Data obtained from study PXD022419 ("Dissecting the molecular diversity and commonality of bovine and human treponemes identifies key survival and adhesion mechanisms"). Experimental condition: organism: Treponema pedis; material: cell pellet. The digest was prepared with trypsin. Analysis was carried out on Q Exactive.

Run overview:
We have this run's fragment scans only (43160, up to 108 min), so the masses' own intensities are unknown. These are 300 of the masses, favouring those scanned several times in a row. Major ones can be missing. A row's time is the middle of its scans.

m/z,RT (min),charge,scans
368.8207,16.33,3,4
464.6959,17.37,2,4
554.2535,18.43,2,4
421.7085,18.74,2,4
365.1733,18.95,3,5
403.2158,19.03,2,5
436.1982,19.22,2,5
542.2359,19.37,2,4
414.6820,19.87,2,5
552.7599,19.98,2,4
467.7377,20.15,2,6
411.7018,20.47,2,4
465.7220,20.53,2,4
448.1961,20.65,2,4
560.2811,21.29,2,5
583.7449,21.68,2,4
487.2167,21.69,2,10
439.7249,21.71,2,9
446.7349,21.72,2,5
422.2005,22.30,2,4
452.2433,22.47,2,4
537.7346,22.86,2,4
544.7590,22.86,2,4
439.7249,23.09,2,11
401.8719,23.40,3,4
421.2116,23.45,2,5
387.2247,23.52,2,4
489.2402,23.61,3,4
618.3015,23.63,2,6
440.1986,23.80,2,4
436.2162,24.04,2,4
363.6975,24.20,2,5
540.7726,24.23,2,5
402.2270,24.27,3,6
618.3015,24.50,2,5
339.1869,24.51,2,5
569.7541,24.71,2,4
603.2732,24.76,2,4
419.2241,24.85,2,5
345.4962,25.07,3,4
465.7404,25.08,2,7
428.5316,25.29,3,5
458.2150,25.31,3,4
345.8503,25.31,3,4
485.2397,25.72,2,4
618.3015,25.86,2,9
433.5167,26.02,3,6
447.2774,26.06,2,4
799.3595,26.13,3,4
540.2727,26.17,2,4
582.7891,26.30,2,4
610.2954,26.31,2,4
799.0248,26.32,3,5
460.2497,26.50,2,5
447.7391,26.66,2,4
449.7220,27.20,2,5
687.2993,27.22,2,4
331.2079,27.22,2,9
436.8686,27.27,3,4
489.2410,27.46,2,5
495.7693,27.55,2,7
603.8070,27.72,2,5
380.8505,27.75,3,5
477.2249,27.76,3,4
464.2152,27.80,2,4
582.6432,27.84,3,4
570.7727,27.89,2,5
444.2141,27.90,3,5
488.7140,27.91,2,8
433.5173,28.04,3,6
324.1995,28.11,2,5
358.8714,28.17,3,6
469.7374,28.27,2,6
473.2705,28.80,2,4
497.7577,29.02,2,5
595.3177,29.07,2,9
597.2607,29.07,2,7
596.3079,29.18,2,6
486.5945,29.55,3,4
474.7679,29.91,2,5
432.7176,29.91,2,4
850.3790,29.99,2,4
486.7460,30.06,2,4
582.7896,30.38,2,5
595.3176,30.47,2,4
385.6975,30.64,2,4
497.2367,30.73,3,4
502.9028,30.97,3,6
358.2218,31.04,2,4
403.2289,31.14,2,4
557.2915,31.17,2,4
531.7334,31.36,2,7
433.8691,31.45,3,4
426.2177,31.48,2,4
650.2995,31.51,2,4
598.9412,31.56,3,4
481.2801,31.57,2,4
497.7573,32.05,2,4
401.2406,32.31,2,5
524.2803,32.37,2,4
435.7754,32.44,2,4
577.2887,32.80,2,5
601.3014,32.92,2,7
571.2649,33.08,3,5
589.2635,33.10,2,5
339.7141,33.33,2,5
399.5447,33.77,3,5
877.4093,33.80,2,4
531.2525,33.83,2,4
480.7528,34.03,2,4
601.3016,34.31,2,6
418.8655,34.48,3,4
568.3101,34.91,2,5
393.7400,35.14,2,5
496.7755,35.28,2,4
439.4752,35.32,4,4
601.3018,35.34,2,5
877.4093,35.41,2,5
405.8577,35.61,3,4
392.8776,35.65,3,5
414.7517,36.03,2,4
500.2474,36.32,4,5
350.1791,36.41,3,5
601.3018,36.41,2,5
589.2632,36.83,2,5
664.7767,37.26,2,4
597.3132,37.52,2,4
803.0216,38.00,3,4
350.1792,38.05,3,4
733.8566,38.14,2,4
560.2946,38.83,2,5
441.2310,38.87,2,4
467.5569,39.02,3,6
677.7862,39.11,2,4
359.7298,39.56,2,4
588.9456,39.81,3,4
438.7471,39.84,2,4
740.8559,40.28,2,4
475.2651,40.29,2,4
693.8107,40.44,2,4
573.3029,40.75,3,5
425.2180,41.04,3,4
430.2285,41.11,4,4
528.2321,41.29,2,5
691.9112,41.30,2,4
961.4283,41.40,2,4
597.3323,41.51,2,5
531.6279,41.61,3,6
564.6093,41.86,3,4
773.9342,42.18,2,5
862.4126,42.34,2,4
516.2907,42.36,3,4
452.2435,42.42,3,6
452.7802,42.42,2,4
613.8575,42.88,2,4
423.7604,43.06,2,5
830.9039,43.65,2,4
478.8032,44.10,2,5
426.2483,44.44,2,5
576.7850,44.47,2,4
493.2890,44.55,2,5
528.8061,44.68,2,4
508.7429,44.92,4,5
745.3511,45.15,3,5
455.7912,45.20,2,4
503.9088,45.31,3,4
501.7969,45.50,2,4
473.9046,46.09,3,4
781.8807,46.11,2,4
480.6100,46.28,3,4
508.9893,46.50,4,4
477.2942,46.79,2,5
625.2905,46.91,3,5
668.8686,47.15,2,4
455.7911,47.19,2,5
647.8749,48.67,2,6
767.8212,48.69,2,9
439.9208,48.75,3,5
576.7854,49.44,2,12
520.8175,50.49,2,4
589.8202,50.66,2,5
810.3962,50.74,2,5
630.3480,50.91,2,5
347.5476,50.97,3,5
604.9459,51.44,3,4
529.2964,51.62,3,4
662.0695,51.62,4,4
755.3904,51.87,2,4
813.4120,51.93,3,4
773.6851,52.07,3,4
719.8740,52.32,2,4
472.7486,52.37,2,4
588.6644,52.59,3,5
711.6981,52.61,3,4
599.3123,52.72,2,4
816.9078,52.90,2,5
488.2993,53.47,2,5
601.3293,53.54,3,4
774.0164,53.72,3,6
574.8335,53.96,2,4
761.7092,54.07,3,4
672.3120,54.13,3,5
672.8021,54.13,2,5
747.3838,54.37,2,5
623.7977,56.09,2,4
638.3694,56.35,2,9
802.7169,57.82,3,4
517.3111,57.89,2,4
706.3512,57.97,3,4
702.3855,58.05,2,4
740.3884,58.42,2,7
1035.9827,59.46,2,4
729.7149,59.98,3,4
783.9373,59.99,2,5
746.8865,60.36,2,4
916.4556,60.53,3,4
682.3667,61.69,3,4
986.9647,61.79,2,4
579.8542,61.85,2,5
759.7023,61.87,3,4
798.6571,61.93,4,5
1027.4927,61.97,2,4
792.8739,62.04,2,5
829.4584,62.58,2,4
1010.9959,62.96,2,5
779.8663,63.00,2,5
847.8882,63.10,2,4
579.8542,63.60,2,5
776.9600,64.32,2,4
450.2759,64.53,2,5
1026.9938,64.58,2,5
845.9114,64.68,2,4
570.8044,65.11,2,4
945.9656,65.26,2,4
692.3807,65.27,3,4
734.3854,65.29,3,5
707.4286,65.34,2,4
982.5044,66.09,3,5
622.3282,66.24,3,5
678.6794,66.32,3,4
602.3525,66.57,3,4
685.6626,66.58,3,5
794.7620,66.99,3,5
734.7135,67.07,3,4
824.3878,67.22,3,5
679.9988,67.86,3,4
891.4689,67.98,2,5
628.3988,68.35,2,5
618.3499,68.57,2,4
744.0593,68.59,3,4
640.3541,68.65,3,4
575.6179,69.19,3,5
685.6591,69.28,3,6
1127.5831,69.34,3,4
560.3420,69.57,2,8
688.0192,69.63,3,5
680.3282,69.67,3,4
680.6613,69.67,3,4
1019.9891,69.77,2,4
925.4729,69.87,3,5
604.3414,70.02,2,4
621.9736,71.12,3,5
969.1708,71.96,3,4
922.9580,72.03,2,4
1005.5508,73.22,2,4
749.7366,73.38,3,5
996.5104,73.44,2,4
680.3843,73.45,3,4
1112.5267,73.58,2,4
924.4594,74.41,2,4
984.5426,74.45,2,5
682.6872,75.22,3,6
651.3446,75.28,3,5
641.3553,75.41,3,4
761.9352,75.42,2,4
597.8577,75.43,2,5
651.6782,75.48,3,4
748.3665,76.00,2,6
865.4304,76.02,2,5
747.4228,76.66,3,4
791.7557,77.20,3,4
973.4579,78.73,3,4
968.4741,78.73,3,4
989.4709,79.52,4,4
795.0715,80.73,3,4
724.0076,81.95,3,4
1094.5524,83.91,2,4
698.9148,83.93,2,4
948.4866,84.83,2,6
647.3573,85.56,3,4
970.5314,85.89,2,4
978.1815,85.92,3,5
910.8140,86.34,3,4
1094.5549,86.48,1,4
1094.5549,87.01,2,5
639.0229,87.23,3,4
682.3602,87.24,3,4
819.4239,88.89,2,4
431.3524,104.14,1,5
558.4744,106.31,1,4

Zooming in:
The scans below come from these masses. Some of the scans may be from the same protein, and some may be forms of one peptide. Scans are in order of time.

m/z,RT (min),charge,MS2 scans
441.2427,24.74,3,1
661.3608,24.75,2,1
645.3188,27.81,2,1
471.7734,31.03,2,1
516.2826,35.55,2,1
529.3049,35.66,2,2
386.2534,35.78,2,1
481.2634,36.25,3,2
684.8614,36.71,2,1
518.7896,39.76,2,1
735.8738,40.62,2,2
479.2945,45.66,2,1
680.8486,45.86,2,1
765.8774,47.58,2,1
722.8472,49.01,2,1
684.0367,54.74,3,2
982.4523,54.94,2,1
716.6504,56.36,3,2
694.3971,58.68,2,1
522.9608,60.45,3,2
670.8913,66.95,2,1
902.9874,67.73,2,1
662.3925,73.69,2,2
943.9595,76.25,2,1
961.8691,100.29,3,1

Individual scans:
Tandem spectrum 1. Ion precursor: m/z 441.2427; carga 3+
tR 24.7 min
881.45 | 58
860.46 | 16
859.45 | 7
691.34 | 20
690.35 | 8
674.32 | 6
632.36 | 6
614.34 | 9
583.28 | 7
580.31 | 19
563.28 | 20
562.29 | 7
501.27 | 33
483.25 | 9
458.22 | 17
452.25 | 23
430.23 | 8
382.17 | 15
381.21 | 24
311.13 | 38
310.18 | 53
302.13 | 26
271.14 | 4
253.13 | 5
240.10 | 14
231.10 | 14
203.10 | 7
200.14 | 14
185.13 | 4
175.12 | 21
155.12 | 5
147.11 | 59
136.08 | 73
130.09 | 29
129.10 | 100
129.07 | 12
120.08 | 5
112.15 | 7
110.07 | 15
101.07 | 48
Shortlist:
1) AKTEALQQAAYK (confidence 99%)
Protein: Chaperone protein DnaK (dnaK, A0A0B7GVT9, Treponema phagedenis)
Assignments: y1 = 147.11; y2 = 310.18; y3 = 381.21; y4 = 452.25; y5 = 580.31; b2 = 200.14; b4 = 430.23; b5 = 501.27; b6 = 614.34; y1-H2O = 129.10; y1-NH3 = 130.09; y5-NH3 = 563.28; y6-NH3 = 691.34; b5-H2O = 483.25; internal AL = 185.13; internal TE-CO = 203.10; internal TE = 231.10; internal QAA = 271.14; internal TEA = 302.13; immonium Q = 101.07; immonium Y = 136.08

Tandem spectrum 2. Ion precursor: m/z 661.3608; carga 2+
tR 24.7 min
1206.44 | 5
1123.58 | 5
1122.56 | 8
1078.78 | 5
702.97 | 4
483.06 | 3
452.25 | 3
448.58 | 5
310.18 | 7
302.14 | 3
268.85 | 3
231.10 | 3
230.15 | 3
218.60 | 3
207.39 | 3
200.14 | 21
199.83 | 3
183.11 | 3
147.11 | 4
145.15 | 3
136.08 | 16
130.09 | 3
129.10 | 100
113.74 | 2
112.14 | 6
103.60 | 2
The same neutral mass as scan 1, at another charge and at about the same time. The peaks in common include scan 1's b2, y1, y2 and y4.
Shortlist:
1) AKTEALQQAAYK (confidence 90%)
Protein: Chaperone protein DnaK (dnaK, A0A0B7GVT9, Treponema phagedenis)
Assignments: y1 = 147.11; y2 = 310.18; y4 = 452.25; b2 = 200.14; y1-H2O = 129.10; y1-NH3 = 130.09; b2-NH3 = 183.11; internal TEA = 302.14; immonium Y = 136.08

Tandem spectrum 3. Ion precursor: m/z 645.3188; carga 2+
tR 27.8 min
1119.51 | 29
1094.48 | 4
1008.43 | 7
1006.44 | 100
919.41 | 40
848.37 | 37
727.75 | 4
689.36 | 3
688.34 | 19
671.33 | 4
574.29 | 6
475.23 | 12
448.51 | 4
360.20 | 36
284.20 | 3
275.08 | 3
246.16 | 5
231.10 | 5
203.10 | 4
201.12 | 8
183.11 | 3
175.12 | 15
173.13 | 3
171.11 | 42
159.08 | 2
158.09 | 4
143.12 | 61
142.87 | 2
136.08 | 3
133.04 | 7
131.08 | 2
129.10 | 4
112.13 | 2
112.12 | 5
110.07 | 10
Shortlist:
1) AVISAC[Carbamidomethyl]NVDNAR (confidence 99%)
Protein: Thioredoxin, selenocysteine-containing (TPE_0582, S5ZYG1, Treponema pedis)
Assignments: y1 = 175.12; y2 = 246.16; y3 = 360.20; y4 = 475.23; y5 = 574.29; y6 = 688.34; y7 = 848.37; y8 = 919.41; y9 = 1006.44; y10 = 1119.51; b2 = 171.11; b3 = 284.20; y1-NH3 = 158.09; a2 = 143.12; internal SA-CO = 131.08; internal SA = 159.08; internal IS-CO = 173.13; internal IS-H2O = 183.11; internal IS = 201.12; internal C[Carbamidomethyl]N = 275.08; immonium C(cam) = 133.04

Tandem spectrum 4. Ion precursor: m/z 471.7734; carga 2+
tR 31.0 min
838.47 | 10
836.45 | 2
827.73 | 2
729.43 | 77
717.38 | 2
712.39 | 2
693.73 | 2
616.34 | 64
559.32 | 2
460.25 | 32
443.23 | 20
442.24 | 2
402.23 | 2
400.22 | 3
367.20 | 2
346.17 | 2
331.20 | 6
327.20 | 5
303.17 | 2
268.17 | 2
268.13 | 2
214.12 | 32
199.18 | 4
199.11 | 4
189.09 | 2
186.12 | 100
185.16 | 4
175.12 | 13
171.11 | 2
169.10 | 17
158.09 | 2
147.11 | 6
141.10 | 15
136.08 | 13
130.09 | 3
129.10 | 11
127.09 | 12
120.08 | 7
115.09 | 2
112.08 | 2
Shortlist:
1) NVIGVPTSR (confidence 99%)
Protein: Iron compound ABC transporter periplasmic iron compound-binding protein (TPE_0067, S5ZRD8, Treponema pedis)
Assignments: y1 = 175.12; y4 = 460.25; y5 = 559.32; y6 = 616.34; y7 = 729.43; b2 = 214.12; b3 = 327.20; y1-NH3 = 158.09; y3-NH3 = 346.17; y4-H2O = 442.24; y4-NH3 = 443.23; y7-NH3 = 712.39; b4-NH3 = 367.20; a2 = 186.12; internal IG = 171.11; internal TS = 189.09; internal PT = 199.11

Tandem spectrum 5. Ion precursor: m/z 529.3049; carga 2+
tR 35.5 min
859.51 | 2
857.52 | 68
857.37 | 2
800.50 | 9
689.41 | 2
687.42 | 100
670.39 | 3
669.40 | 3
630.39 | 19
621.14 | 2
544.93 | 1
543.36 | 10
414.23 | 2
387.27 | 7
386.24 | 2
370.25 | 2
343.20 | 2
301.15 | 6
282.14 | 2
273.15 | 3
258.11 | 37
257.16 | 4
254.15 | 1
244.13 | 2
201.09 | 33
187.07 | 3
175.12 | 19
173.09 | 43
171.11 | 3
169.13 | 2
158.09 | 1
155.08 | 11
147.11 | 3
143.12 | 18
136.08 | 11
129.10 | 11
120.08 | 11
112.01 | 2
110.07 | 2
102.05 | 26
Shortlist:
1) AEGLGSGVIVR (confidence 99%)
Protein: Do family serine endopeptidase (FUT82_02860, A0A0B7GXS8, Treponema phagedenis)
Assignments: y1 = 175.12; y3 = 387.27; y5 = 543.36; y6 = 630.39; y7 = 687.42; y8 = 800.50; y9 = 857.52; b2 = 201.09; b3 = 258.11; y1-NH3 = 158.09; y2-NH3 = 257.16; y3-NH3 = 370.25; y7-H2O = 669.40; y7-NH3 = 670.39; a2 = 173.09; internal GL-CO = 143.12; internal GL = 171.11; internal EG = 187.07; internal SGV = 244.13; internal GSGV = 301.15

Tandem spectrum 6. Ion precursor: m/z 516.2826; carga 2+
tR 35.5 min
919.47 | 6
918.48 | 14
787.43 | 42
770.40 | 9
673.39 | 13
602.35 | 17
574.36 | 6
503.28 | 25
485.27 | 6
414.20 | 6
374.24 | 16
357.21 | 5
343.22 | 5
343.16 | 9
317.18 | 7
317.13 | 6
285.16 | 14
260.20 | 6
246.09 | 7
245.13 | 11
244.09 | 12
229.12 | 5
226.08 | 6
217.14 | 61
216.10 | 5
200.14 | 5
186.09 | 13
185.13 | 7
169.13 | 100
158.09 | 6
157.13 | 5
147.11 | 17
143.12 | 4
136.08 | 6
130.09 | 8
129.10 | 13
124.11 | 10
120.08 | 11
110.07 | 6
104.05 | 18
Shortlist:
1) IMNAVENLK (confidence 99%)
Protein: Iron compound ABC transporter periplasmic iron compound-binding protein (TPE_0067, S5ZRD8, Treponema pedis)
Assignments: y1 = 147.11; y2 = 260.20; y3 = 374.24; y4 = 503.28; y5 = 602.35; y6 = 673.39; y7 = 787.43; y8 = 918.48; b2 = 245.13; y1-H2O = 129.10; y1-NH3 = 130.09; y3-NH3 = 357.21; y4-H2O = 485.27; y7-NH3 = 770.40; a2 = 217.14; internal NA-CO = 158.09; internal NA = 186.09; internal EN-CO = 216.10; internal EN-H2O = 226.08; internal VE = 229.12; internal EN = 244.09; internal MN = 246.09; internal NAV = 285.16; internal MNA = 317.13; internal VEN = 343.16; internal NAVE = 414.20; immonium M = 104.05

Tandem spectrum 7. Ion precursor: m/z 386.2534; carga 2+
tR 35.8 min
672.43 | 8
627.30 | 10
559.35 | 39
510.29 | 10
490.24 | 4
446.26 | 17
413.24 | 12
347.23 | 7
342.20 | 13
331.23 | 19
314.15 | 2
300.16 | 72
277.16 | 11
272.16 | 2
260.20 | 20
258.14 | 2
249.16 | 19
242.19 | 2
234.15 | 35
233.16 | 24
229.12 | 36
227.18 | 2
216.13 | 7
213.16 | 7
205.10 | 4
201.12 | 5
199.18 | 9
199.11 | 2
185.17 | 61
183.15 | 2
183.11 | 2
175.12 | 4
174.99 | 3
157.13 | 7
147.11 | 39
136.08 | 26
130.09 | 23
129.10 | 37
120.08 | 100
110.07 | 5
Shortlist:
1) VIIDAIK (confidence 95%)
Protein: RNA polymerase sigma factor WhiG (fliA, S5ZYF3, Treponema pedis)
Assignments: y1 = 147.11; y2 = 260.20; y3 = 331.23; y4 = 446.26; y5 = 559.35; y6 = 672.43; b2 = 213.16; y1-H2O = 129.10; y1-NH3 = 130.09; y2-H2O = 242.19; a2 = 185.17; internal IDA = 300.16; internal IID = 342.20; internal IIDA = 413.24

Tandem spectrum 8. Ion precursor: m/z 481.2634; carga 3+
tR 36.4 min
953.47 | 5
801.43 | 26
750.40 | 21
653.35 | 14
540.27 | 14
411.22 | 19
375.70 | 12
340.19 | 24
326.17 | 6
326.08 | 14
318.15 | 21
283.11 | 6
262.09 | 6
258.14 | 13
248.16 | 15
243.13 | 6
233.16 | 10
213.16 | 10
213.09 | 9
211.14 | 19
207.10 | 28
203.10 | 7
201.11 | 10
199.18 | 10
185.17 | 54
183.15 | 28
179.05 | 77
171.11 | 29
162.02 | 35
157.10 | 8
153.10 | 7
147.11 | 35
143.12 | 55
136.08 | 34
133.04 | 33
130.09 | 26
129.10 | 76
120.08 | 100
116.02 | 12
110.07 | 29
Shortlist:
1) IGNPMKPDIETVK (confidence 90%)
Protein: Iron compound ABC transporter periplasmic iron compound-binding protein (TPE_0067, S5ZRD8, Treponema pedis)
Assignments: y1 = 147.11; y7 = 801.43; b2 = 171.11; y1-H2O = 129.10; y1-NH3 = 130.09; b2-H2O = 153.10; a2 = 143.12

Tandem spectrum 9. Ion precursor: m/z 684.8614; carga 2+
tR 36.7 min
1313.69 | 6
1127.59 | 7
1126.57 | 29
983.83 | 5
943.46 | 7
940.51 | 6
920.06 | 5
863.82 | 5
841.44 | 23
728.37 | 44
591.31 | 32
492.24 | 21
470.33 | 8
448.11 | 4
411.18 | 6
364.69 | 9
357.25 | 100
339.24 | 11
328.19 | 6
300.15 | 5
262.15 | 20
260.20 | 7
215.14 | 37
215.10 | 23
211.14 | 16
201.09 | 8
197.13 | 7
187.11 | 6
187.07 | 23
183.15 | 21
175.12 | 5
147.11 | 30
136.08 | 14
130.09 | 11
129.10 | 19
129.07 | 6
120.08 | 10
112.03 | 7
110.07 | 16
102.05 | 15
Shortlist:
1) EIGEVLHVTESR (confidence 99%)
Protein: RNA polymerase sigma factor WhiG (fliA, S5ZYF3, Treponema pedis)
Assignments: y1 = 175.12; y2 = 262.15; y4 = 492.24; y5 = 591.31; y6 = 728.37; y6 2+ = 364.69; y7 = 841.44; y8 = 940.51; y10 = 1126.57; b3 = 300.15; b4-H2O = 411.18; a1 = 102.05; a2 = 215.14; internal GE = 187.07; immonium H = 110.07

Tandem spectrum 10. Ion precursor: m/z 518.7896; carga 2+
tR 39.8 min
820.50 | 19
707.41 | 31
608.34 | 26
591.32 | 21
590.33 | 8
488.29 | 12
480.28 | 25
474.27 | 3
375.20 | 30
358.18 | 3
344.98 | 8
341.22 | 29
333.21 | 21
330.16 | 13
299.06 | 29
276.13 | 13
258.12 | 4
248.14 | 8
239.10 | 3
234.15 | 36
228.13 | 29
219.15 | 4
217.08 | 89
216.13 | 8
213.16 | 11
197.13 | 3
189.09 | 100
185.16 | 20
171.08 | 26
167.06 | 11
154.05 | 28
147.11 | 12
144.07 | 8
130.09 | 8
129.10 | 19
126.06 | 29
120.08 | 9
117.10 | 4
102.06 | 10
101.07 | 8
Shortlist:
1) SELVQFVSK (confidence 99%)
Protein: Thioredoxin, selenocysteine-containing (TPE_0582, S5ZYG1, Treponema pedis)
Assignments: y1 = 147.11; y2 = 234.15; y3 = 333.21; y4 = 480.28; y5 = 608.34; y6 = 707.41; y7 = 820.50; b2 = 217.08; b3 = 330.16; y1-H2O = 129.10; y1-NH3 = 130.09; y2-H2O = 216.13; y5-H2O = 590.33; y5-NH3 = 591.32; a2 = 189.09; internal LV-CO = 185.16; internal LV = 213.16; internal VQ = 228.13; internal QF-CO = 248.14; internal QF = 276.13; internal LVQ = 341.22; internal VQF = 375.20; internal VQFV = 474.27; internal LVQF = 488.29; immonium Q = 101.07; immonium E = 102.06; immonium F = 120.08

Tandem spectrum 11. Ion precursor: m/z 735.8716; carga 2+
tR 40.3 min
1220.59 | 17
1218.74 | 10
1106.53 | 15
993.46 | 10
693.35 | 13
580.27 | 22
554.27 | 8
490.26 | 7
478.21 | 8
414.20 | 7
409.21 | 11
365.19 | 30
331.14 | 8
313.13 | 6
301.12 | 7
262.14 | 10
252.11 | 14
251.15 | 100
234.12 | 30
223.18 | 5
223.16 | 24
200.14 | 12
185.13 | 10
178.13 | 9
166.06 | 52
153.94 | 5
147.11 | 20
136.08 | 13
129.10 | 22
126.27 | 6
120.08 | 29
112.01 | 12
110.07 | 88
Shortlist:
1) IHNIANDIGNFDK (confidence 99%)
Protein: Iron compound ABC transporter periplasmic iron compound-binding protein (TPE_0067, S5ZRD8, Treponema pedis)
Assignments: y1 = 147.11; y2 = 262.14; y3 = 409.21; y5 = 580.27; y6 = 693.35; y9 = 993.46; y11 = 1220.59; b2 = 251.15; b3 = 365.19; y1-H2O = 129.10; a2 = 223.16; internal IA = 185.13; internal HN = 252.11; internal IAND = 414.20; immonium H = 110.07; immonium F = 120.08

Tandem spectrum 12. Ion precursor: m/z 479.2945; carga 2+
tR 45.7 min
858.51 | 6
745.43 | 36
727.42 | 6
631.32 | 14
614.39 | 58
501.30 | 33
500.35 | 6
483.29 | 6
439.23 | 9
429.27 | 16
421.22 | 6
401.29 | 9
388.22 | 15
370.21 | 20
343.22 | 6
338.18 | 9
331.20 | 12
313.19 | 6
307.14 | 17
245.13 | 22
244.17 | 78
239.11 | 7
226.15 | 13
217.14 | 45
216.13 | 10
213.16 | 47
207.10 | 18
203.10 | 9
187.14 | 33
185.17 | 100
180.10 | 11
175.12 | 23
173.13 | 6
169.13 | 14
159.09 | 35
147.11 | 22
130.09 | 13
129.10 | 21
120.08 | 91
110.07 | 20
Shortlist:
1) VLMILGSPK (confidence 99%)
Protein: Iron compound ABC transporter periplasmic iron compound-binding protein (TPE_0067, S5ZRD8, Treponema pedis)
Assignments: y1 = 147.11; y2 = 244.17; y3 = 331.20; y4 = 388.22; y5 = 501.30; y6 = 614.39; y7 = 745.43; y8 = 858.51; b2 = 213.16; y1-H2O = 129.10; y1-NH3 = 130.09; y2-H2O = 226.15; y3-H2O = 313.19; y4-H2O = 370.21; y5-H2O = 483.29; y7-H2O = 727.42; a2 = 185.17; internal LM-CO = 217.14; internal LM = 245.13

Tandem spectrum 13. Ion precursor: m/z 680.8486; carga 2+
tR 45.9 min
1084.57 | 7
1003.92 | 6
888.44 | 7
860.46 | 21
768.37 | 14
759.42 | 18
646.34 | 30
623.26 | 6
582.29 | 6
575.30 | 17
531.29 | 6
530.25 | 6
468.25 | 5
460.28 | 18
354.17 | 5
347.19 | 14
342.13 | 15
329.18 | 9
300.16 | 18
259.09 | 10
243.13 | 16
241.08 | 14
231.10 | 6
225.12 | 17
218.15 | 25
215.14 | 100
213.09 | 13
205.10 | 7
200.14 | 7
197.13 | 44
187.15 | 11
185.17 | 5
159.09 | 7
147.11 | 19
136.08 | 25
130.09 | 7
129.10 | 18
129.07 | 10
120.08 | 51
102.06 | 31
Shortlist:
1) EIEETIADIEAK (confidence 99%)
Protein: RNA polymerase sigma factor WhiG (fliA, S5ZYF3, Treponema pedis)
Assignments: y1 = 147.11; y2 = 218.15; y3 = 347.19; y4 = 460.28; y5 = 575.30; y6 = 646.34; y7 = 759.42; y8 = 860.46; b2 = 243.13; y1-H2O = 129.10; y1-NH3 = 130.09; y2-H2O = 200.14; y3-H2O = 329.18; b2-H2O = 225.12; b3-H2O = 354.17; b7-H2O = 768.37; a1 = 102.06; a2 = 215.14; internal ET-H2O = 213.09; internal ET = 231.10; internal EE-H2O = 241.08; internal EE = 259.09; internal IAD = 300.16

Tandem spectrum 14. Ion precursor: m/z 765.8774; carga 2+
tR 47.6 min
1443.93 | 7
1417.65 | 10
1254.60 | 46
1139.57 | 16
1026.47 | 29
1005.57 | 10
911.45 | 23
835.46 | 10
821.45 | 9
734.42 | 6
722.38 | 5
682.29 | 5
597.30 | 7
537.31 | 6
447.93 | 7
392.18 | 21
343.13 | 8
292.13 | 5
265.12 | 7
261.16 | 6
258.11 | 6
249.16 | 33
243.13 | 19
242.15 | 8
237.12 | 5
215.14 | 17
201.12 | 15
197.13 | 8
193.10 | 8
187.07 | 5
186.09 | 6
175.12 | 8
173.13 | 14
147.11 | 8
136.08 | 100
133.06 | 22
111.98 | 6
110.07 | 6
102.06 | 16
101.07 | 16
Shortlist:
1) IYDLDSNLYTASR (confidence 99%)
Protein: Iron compound ABC transporter periplasmic iron compound-binding protein (TPE_0067, S5ZRD8, Treponema pedis)
Assignments: y1 = 175.12; y5 = 597.30; y8 = 911.45; y9 = 1026.47; y10 = 1139.57; y11 = 1254.60; y12 = 1417.65; b3 = 392.18; a2 = 249.16; immonium Y = 136.08

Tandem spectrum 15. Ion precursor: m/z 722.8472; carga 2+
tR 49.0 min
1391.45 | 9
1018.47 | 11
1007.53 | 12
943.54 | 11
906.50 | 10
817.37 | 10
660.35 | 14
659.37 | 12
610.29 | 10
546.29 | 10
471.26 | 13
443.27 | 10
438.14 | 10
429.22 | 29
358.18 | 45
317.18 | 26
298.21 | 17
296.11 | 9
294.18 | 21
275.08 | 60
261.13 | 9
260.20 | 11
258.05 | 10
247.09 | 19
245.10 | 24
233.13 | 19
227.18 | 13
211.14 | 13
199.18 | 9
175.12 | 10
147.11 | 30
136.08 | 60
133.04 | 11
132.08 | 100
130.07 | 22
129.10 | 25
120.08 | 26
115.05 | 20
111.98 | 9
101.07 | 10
Shortlist:
1) NC[Carbamidomethyl]YTGSLM[Oxidation]EILK (confidence 90%)
Protein: Iron compound ABC transporter periplasmic iron compound-binding protein (TPE_0067, S5ZRD8, Treponema pedis)
Assignments: y1 = 147.11; y2 = 260.20; y8 = 906.50; b2 = 275.08; b3 = 438.14; y1-H2O = 129.10; y9-CH4SO = 943.54; b2-NH3 = 258.05; a2 = 247.09; immonium C(cam) = 133.04; immonium Y = 136.08

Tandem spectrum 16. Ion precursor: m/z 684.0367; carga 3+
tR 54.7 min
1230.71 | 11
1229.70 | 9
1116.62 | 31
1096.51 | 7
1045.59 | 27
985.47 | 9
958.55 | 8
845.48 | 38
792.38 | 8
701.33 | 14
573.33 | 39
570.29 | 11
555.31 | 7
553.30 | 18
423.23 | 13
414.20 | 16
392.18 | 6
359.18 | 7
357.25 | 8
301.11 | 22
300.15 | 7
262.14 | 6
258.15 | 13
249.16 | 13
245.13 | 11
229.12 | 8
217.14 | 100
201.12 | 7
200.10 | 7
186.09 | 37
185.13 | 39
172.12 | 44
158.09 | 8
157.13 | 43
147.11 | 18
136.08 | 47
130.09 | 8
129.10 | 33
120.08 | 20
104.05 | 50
Shortlist:
1) MLNADLYLASLGSKPTLDK (confidence 99%)
Protein: Iron compound ABC transporter periplasmic iron compound-binding protein (TPE_0067, S5ZRD8, Treponema pedis)
Assignments: y1 = 147.11; y2 = 262.14; y5 = 573.33; y8 = 845.48; y9 = 958.55; y10 = 1045.59; y11 = 1116.62; y12 = 1229.70; b2 = 245.13; b3 = 359.18; y1-H2O = 129.10; y1-NH3 = 130.09; y5-H2O = 555.31; a2 = 217.14; internal LA-CO = 157.13; internal NA-CO = 158.09; internal LA = 185.13; internal NA = 186.09; internal SL = 201.12; internal DL = 229.12; internal SLG = 258.15; internal ADL = 300.15; internal NAD = 301.11; internal DLY = 392.18; internal LNAD = 414.20; immonium M = 104.05; immonium Y = 136.08

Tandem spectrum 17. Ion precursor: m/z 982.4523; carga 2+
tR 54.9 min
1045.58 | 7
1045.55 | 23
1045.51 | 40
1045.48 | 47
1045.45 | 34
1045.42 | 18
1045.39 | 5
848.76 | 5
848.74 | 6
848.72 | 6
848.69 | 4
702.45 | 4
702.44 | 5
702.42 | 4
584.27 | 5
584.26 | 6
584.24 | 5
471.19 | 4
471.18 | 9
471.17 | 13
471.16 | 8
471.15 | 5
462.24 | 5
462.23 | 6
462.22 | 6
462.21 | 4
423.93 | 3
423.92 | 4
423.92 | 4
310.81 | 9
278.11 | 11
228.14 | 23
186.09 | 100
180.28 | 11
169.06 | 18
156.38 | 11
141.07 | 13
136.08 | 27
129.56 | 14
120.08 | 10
Shortlist:
1) ANINYDDIPEDELWEK (confidence 60%)
Protein: RNA polymerase sigma factor WhiG (fliA, S5ZYF3, Treponema pedis), if the peptide is right
Assignments: y3 = 462.23; y8 = 1045.48; b2 = 186.09; b2-NH3 = 169.06; internal PEDE = 471.17; internal PEDEL = 584.26; immonium Y = 136.08

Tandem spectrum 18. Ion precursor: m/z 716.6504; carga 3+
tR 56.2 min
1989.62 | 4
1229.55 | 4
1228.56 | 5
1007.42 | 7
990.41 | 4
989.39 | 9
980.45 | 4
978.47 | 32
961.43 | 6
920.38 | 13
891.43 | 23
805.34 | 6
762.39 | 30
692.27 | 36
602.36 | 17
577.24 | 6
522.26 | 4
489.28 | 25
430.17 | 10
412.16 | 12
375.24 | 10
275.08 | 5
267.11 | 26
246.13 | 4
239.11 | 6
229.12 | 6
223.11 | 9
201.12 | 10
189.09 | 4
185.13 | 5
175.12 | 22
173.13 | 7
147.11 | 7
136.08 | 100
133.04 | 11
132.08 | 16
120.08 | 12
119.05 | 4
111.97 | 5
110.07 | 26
Shortlist:
1) HEYFDLDSYSEC[Carbamidomethyl]LNSIR (confidence 99%)
Protein: Iron compound ABC transporter periplasmic iron compound-binding protein (TPE_0067, S5ZRD8, Treponema pedis)
Assignments: y1 = 175.12; y3 = 375.24; y4 = 489.28; y5 = 602.36; y6 = 762.39; y7 = 891.43; y8 = 978.47; y10 = 1228.56; b2 = 267.11; b3 = 430.17; b4 = 577.24; b5 = 692.27; b6 = 805.34; b7 = 920.38; b8 = 1007.42; y8-NH3 = 961.43; b3-H2O = 412.16; b8-H2O = 989.39; a2 = 239.11; internal SI-CO = 173.13; internal SI = 201.12; internal DL = 229.12; immonium H = 110.07; immonium F = 120.08; immonium C(cam) = 133.04; immonium Y = 136.08

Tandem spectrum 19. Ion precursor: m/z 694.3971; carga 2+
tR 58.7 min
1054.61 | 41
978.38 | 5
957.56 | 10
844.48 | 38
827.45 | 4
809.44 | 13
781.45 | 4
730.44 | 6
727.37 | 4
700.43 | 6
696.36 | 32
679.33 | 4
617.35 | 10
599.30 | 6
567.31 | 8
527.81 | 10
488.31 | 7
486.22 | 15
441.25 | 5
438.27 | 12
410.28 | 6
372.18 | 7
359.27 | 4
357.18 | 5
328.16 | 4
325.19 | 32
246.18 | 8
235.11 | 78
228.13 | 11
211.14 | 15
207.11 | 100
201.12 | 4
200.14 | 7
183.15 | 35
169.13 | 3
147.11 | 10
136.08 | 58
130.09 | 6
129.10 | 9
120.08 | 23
Shortlist:
1) AYVPINIEEIVK (confidence 99%)
Protein: Iron compound ABC transporter periplasmic iron compound-binding protein (TPE_0067, S5ZRD8, Treponema pedis)
Assignments: y1 = 147.11; y2 = 246.18; y3 = 359.27; y4 = 488.31; y5 = 617.35; y6 = 730.44; y7 = 844.48; y8 = 957.56; y9 = 1054.61; y9 2+ = 527.81; b2 = 235.11; y1-H2O = 129.10; y1-NH3 = 130.09; y7-NH3 = 827.45; a2 = 207.11; internal PI-CO = 183.15; internal IN-CO = 200.14; internal PI = 211.14; internal IN = 228.13; internal PIN = 325.19; internal NIE = 357.18; internal IEE = 372.18; internal PINI = 438.27; internal NIEE = 486.22; internal PINIE = 567.31; internal PINIEE = 696.36; immonium Y = 136.08

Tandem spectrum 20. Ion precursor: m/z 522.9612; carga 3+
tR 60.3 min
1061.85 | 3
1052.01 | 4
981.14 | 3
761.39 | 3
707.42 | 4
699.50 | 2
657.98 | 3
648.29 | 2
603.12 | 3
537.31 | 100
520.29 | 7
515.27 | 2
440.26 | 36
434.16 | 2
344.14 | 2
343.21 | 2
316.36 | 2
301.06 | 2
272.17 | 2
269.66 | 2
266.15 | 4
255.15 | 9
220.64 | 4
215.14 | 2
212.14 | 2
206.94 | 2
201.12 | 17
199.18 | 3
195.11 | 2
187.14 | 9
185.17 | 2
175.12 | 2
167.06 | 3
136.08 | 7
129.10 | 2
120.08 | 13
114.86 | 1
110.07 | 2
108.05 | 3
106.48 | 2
Shortlist:
1) TLGNFDLVGIPPAPR (confidence 99%)
Protein: Chaperone protein DnaK (dnaK, A0A0B7GVT9, Treponema phagedenis)
Assignments: y1 = 175.12; y2 = 272.17; y3 = 343.21; y4 = 440.26; y4 2+ = 220.64; y5 = 537.31; y7 = 707.42; b2 = 215.14; b6 = 648.29; b7 = 761.39; y2-NH3 = 255.15; y5-NH3 = 520.29; b5-H2O = 515.27; a2 = 187.14; internal PP = 195.11; internal PPA = 266.15; internal GNFD = 434.16; immonium F = 120.08

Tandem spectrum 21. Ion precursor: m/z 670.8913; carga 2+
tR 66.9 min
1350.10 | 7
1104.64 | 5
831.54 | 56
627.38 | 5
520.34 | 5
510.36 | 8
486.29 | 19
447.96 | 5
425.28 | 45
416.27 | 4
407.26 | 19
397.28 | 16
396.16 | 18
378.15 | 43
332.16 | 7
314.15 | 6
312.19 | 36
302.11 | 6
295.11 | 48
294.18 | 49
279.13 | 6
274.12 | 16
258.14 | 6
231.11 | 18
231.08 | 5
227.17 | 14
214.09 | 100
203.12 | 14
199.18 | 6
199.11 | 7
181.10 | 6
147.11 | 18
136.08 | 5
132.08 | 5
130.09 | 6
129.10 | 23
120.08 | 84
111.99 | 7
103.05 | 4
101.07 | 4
Shortlist:
1) FM[Oxidation]TIPTLILFK picked at isotope +1 (confidence 99%)
Protein: Thioredoxin, selenocysteine-containing (TPE_0582, S5ZYG1, Treponema pedis)
Assignments: y1 = 147.11; y2 = 294.18; y3 = 407.26; y4 = 520.34; y7 = 831.54; y7 2+ = 416.27; b2 = 295.11; b3 = 396.16; y1-H2O = 129.10; y1-NH3 = 130.09; b2-CH4SO = 231.11; b3-CH4SO = 332.16; b3-H2O = 378.15; internal PT-H2O = 181.10; internal PT = 199.11; internal LI-CO = 199.18; internal LI = 227.17; internal TIP = 312.19; internal IPTL = 425.28; immonium F = 120.08

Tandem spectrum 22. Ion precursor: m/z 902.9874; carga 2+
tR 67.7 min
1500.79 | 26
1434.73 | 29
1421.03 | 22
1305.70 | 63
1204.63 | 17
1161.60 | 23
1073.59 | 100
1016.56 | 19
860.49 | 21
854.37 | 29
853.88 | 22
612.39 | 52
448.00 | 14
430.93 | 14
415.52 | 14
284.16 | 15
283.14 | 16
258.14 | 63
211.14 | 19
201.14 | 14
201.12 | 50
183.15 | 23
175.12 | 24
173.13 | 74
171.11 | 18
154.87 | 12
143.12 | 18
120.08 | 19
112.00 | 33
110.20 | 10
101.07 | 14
Shortlist:
1) SLGIETMGGVFTPLINR (confidence 99%)
Protein: Chaperone protein DnaK (dnaK, A0A0B7GVT9, Treponema phagedenis)
Assignments: y1 = 175.12; y5 = 612.39; y7 = 860.49; y10 = 1073.59; y11 = 1204.63; y12 = 1305.70; y13 = 1434.73; b2 = 201.12; b3 = 258.14; a2 = 173.13; internal LG-CO = 143.12; internal LG = 171.11; internal PL-CO = 183.15; internal PL = 211.14; immonium F = 120.08

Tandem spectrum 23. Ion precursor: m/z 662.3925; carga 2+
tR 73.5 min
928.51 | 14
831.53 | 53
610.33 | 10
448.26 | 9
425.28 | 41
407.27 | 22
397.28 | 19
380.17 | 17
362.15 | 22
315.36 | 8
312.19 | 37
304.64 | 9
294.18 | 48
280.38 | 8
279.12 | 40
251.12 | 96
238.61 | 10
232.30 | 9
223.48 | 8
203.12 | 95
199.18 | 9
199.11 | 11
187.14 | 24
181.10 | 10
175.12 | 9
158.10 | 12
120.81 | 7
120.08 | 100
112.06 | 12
Shortlist:
1) FMTIPTLILFK (confidence 99%)
Protein: Thioredoxin, selenocysteine-containing (TPE_0582, S5ZYG1, Treponema pedis)
Assignments: y2 = 294.18; y3 = 407.27; y7 = 831.53; b2 = 279.12; b3 = 380.17; b3-H2O = 362.15; a2 = 251.12; internal PT-H2O = 181.10; internal PT = 199.11; internal TIP = 312.19; internal IPTL = 425.28; immonium F = 120.08

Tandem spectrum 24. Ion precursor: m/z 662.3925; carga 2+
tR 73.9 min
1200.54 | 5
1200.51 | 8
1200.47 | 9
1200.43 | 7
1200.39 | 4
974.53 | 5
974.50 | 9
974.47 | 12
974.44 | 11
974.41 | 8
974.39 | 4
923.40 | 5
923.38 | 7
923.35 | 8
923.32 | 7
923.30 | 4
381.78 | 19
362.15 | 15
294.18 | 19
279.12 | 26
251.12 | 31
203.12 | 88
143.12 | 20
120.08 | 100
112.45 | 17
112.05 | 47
Shortlist:
1) FMTIPTLILFK (confidence 60%)
Protein: Thioredoxin, selenocysteine-containing (TPE_0582, S5ZYG1, Treponema pedis), if the peptide is right
Assignments: y2 = 294.18; b2 = 279.12; b3-H2O = 362.15; a2 = 251.12; immonium F = 120.08

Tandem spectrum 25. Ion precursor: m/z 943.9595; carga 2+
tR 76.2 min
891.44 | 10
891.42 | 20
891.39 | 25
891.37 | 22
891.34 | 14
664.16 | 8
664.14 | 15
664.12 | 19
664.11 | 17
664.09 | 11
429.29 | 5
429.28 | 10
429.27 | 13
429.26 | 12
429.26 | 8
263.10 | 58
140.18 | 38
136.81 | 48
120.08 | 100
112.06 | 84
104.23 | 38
Shortlist: no peptide assigned

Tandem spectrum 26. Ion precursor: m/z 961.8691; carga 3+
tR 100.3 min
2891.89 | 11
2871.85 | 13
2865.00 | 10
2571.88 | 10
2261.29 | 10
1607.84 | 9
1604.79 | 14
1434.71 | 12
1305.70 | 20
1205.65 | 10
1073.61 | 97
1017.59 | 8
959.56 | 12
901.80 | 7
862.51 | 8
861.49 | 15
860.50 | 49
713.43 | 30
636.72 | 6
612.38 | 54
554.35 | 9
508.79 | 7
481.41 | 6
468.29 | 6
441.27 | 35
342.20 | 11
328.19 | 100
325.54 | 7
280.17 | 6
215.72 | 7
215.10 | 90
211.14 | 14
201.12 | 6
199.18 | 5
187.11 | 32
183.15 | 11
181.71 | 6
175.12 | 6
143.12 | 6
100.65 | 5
Against scan 22, the neutral mass is about 1078.63 Da heavier. Recurring here: that scan's y1, y5, y7, y10 and y12.
Shortlist:
1) DVLLLDVTPLSLGIETMGGVFTPLINR (confidence 90%)
Protein: Chaperone protein DnaK (dnaK, A0A0B7GVT9, Treponema phagedenis)
Assignments: y1 = 175.12; y5 = 612.38; y6 = 713.43; y7 = 860.50; y8 = 959.56; y10 = 1073.61; y12 = 1305.70; b2 = 215.10; b3 = 328.19; b4 = 441.27; b5 = 554.35; a2 = 187.11; internal PL-CO = 183.15; internal VT = 201.12; internal PL = 211.14; internal LLD = 342.20

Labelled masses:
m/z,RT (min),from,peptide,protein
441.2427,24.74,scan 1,AKTEALQQAAYK,dnaK
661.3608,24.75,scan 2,AKTEALQQAAYK,dnaK
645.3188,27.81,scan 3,AVISAC[Carbamidomethyl]NVDNAR,"Thioredoxin, selenocysteine-containing (S5ZYG1)"
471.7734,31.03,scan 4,NVIGVPTSR,Iron compound ABC transporter periplasmic iron compound-binding protein (S5ZRD8)
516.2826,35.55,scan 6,IMNAVENLK,Iron compound ABC transporter periplasmic iron compound-binding protein (S5ZRD8)
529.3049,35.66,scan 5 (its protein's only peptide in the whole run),AEGLGSGVIVR,Do family serine endopeptidase (A0A0B7GXS8) (rests on one peptide)
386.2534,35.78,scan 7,VIIDAIK,fliA
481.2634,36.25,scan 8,IGNPMKPDIETVK,Iron compound ABC transporter periplasmic iron compound-binding protein (S5ZRD8)
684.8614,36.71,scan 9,EIGEVLHVTESR,fliA
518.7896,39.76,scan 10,SELVQFVSK,"Thioredoxin, selenocysteine-containing (S5ZYG1)"
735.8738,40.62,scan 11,IHNIANDIGNFDK,Iron compound ABC transporter periplasmic iron compound-binding protein (S5ZRD8)
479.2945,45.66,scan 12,VLMILGSPK,Iron compound ABC transporter periplasmic iron compound-binding protein (S5ZRD8)
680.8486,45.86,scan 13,EIEETIADIEAK,fliA
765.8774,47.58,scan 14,IYDLDSNLYTASR,Iron compound ABC transporter periplasmic iron compound-binding protein (S5ZRD8)
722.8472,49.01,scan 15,NC[Carbamidomethyl]YTGSLM[Oxidation]EILK,Iron compound ABC transporter periplasmic iron compound-binding protein (S5ZRD8)
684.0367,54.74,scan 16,MLNADLYLASLGSKPTLDK,Iron compound ABC transporter periplasmic iron compound-binding protein (S5ZRD8)
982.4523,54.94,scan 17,ANINYDDIPEDELWEK (uncertain),"fliA, if the peptide is right"
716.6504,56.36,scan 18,HEYFDLDSYSEC[Carbamidomethyl]LNSIR,Iron compound ABC transporter periplasmic iron compound-binding protein (S5ZRD8)
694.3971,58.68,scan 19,AYVPINIEEIVK,Iron compound ABC transporter periplasmic iron compound-binding protein (S5ZRD8)
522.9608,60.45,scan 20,TLGNFDLVGIPPAPR,dnaK
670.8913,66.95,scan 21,FM[Oxidation]TIPTLILFK picked at isotope +1,"Thioredoxin, selenocysteine-containing (S5ZYG1)"
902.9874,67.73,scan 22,SLGIETMGGVFTPLINR,dnaK
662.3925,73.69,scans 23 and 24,FMTIPTLILFK,"Thioredoxin, selenocysteine-containing (S5ZYG1)"
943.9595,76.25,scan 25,unlabelled,-
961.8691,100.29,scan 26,DVLLLDVTPLSLGIETMGGVFTPLINR,dnaK

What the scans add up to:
- Scans 1, 2, 20, 22 and 26: 4 peptides of Chaperone protein DnaK (dnaK, A0A0B7GVT9, Treponema phagedenis). These scans cover residues 382-408, 447-461 and 580-591 of its 637 residues.
- Scans 3, 10, 21 and 23: 3 peptides of Thioredoxin, selenocysteine-containing (TPE_0582, S5ZYG1, Treponema pedis). These scans cover residues 18-29, 37-47 and 62-70 of its 72 residues. Scan 24 may belong here too.
- Scans 4, 6, 8, 11, 12, 14, 15, 16, 18 and 19: 10 peptides of Iron compound ABC transporter periplasmic iron compound-binding protein (TPE_0067, S5ZRD8, Treponema pedis). These scans cover residues 64-72, 85-116, 125-141, 179-187, 195-231, 273-285 and 289-297 of its 311 residues.
- Scans 7, 9 and 13: 3 peptides of RNA polymerase sigma factor WhiG (fliA, S5ZYF3, Treponema pedis). These scans cover residues 113-124, 199-205 and 227-238 of its 262 residues. Scan 17 may belong here too.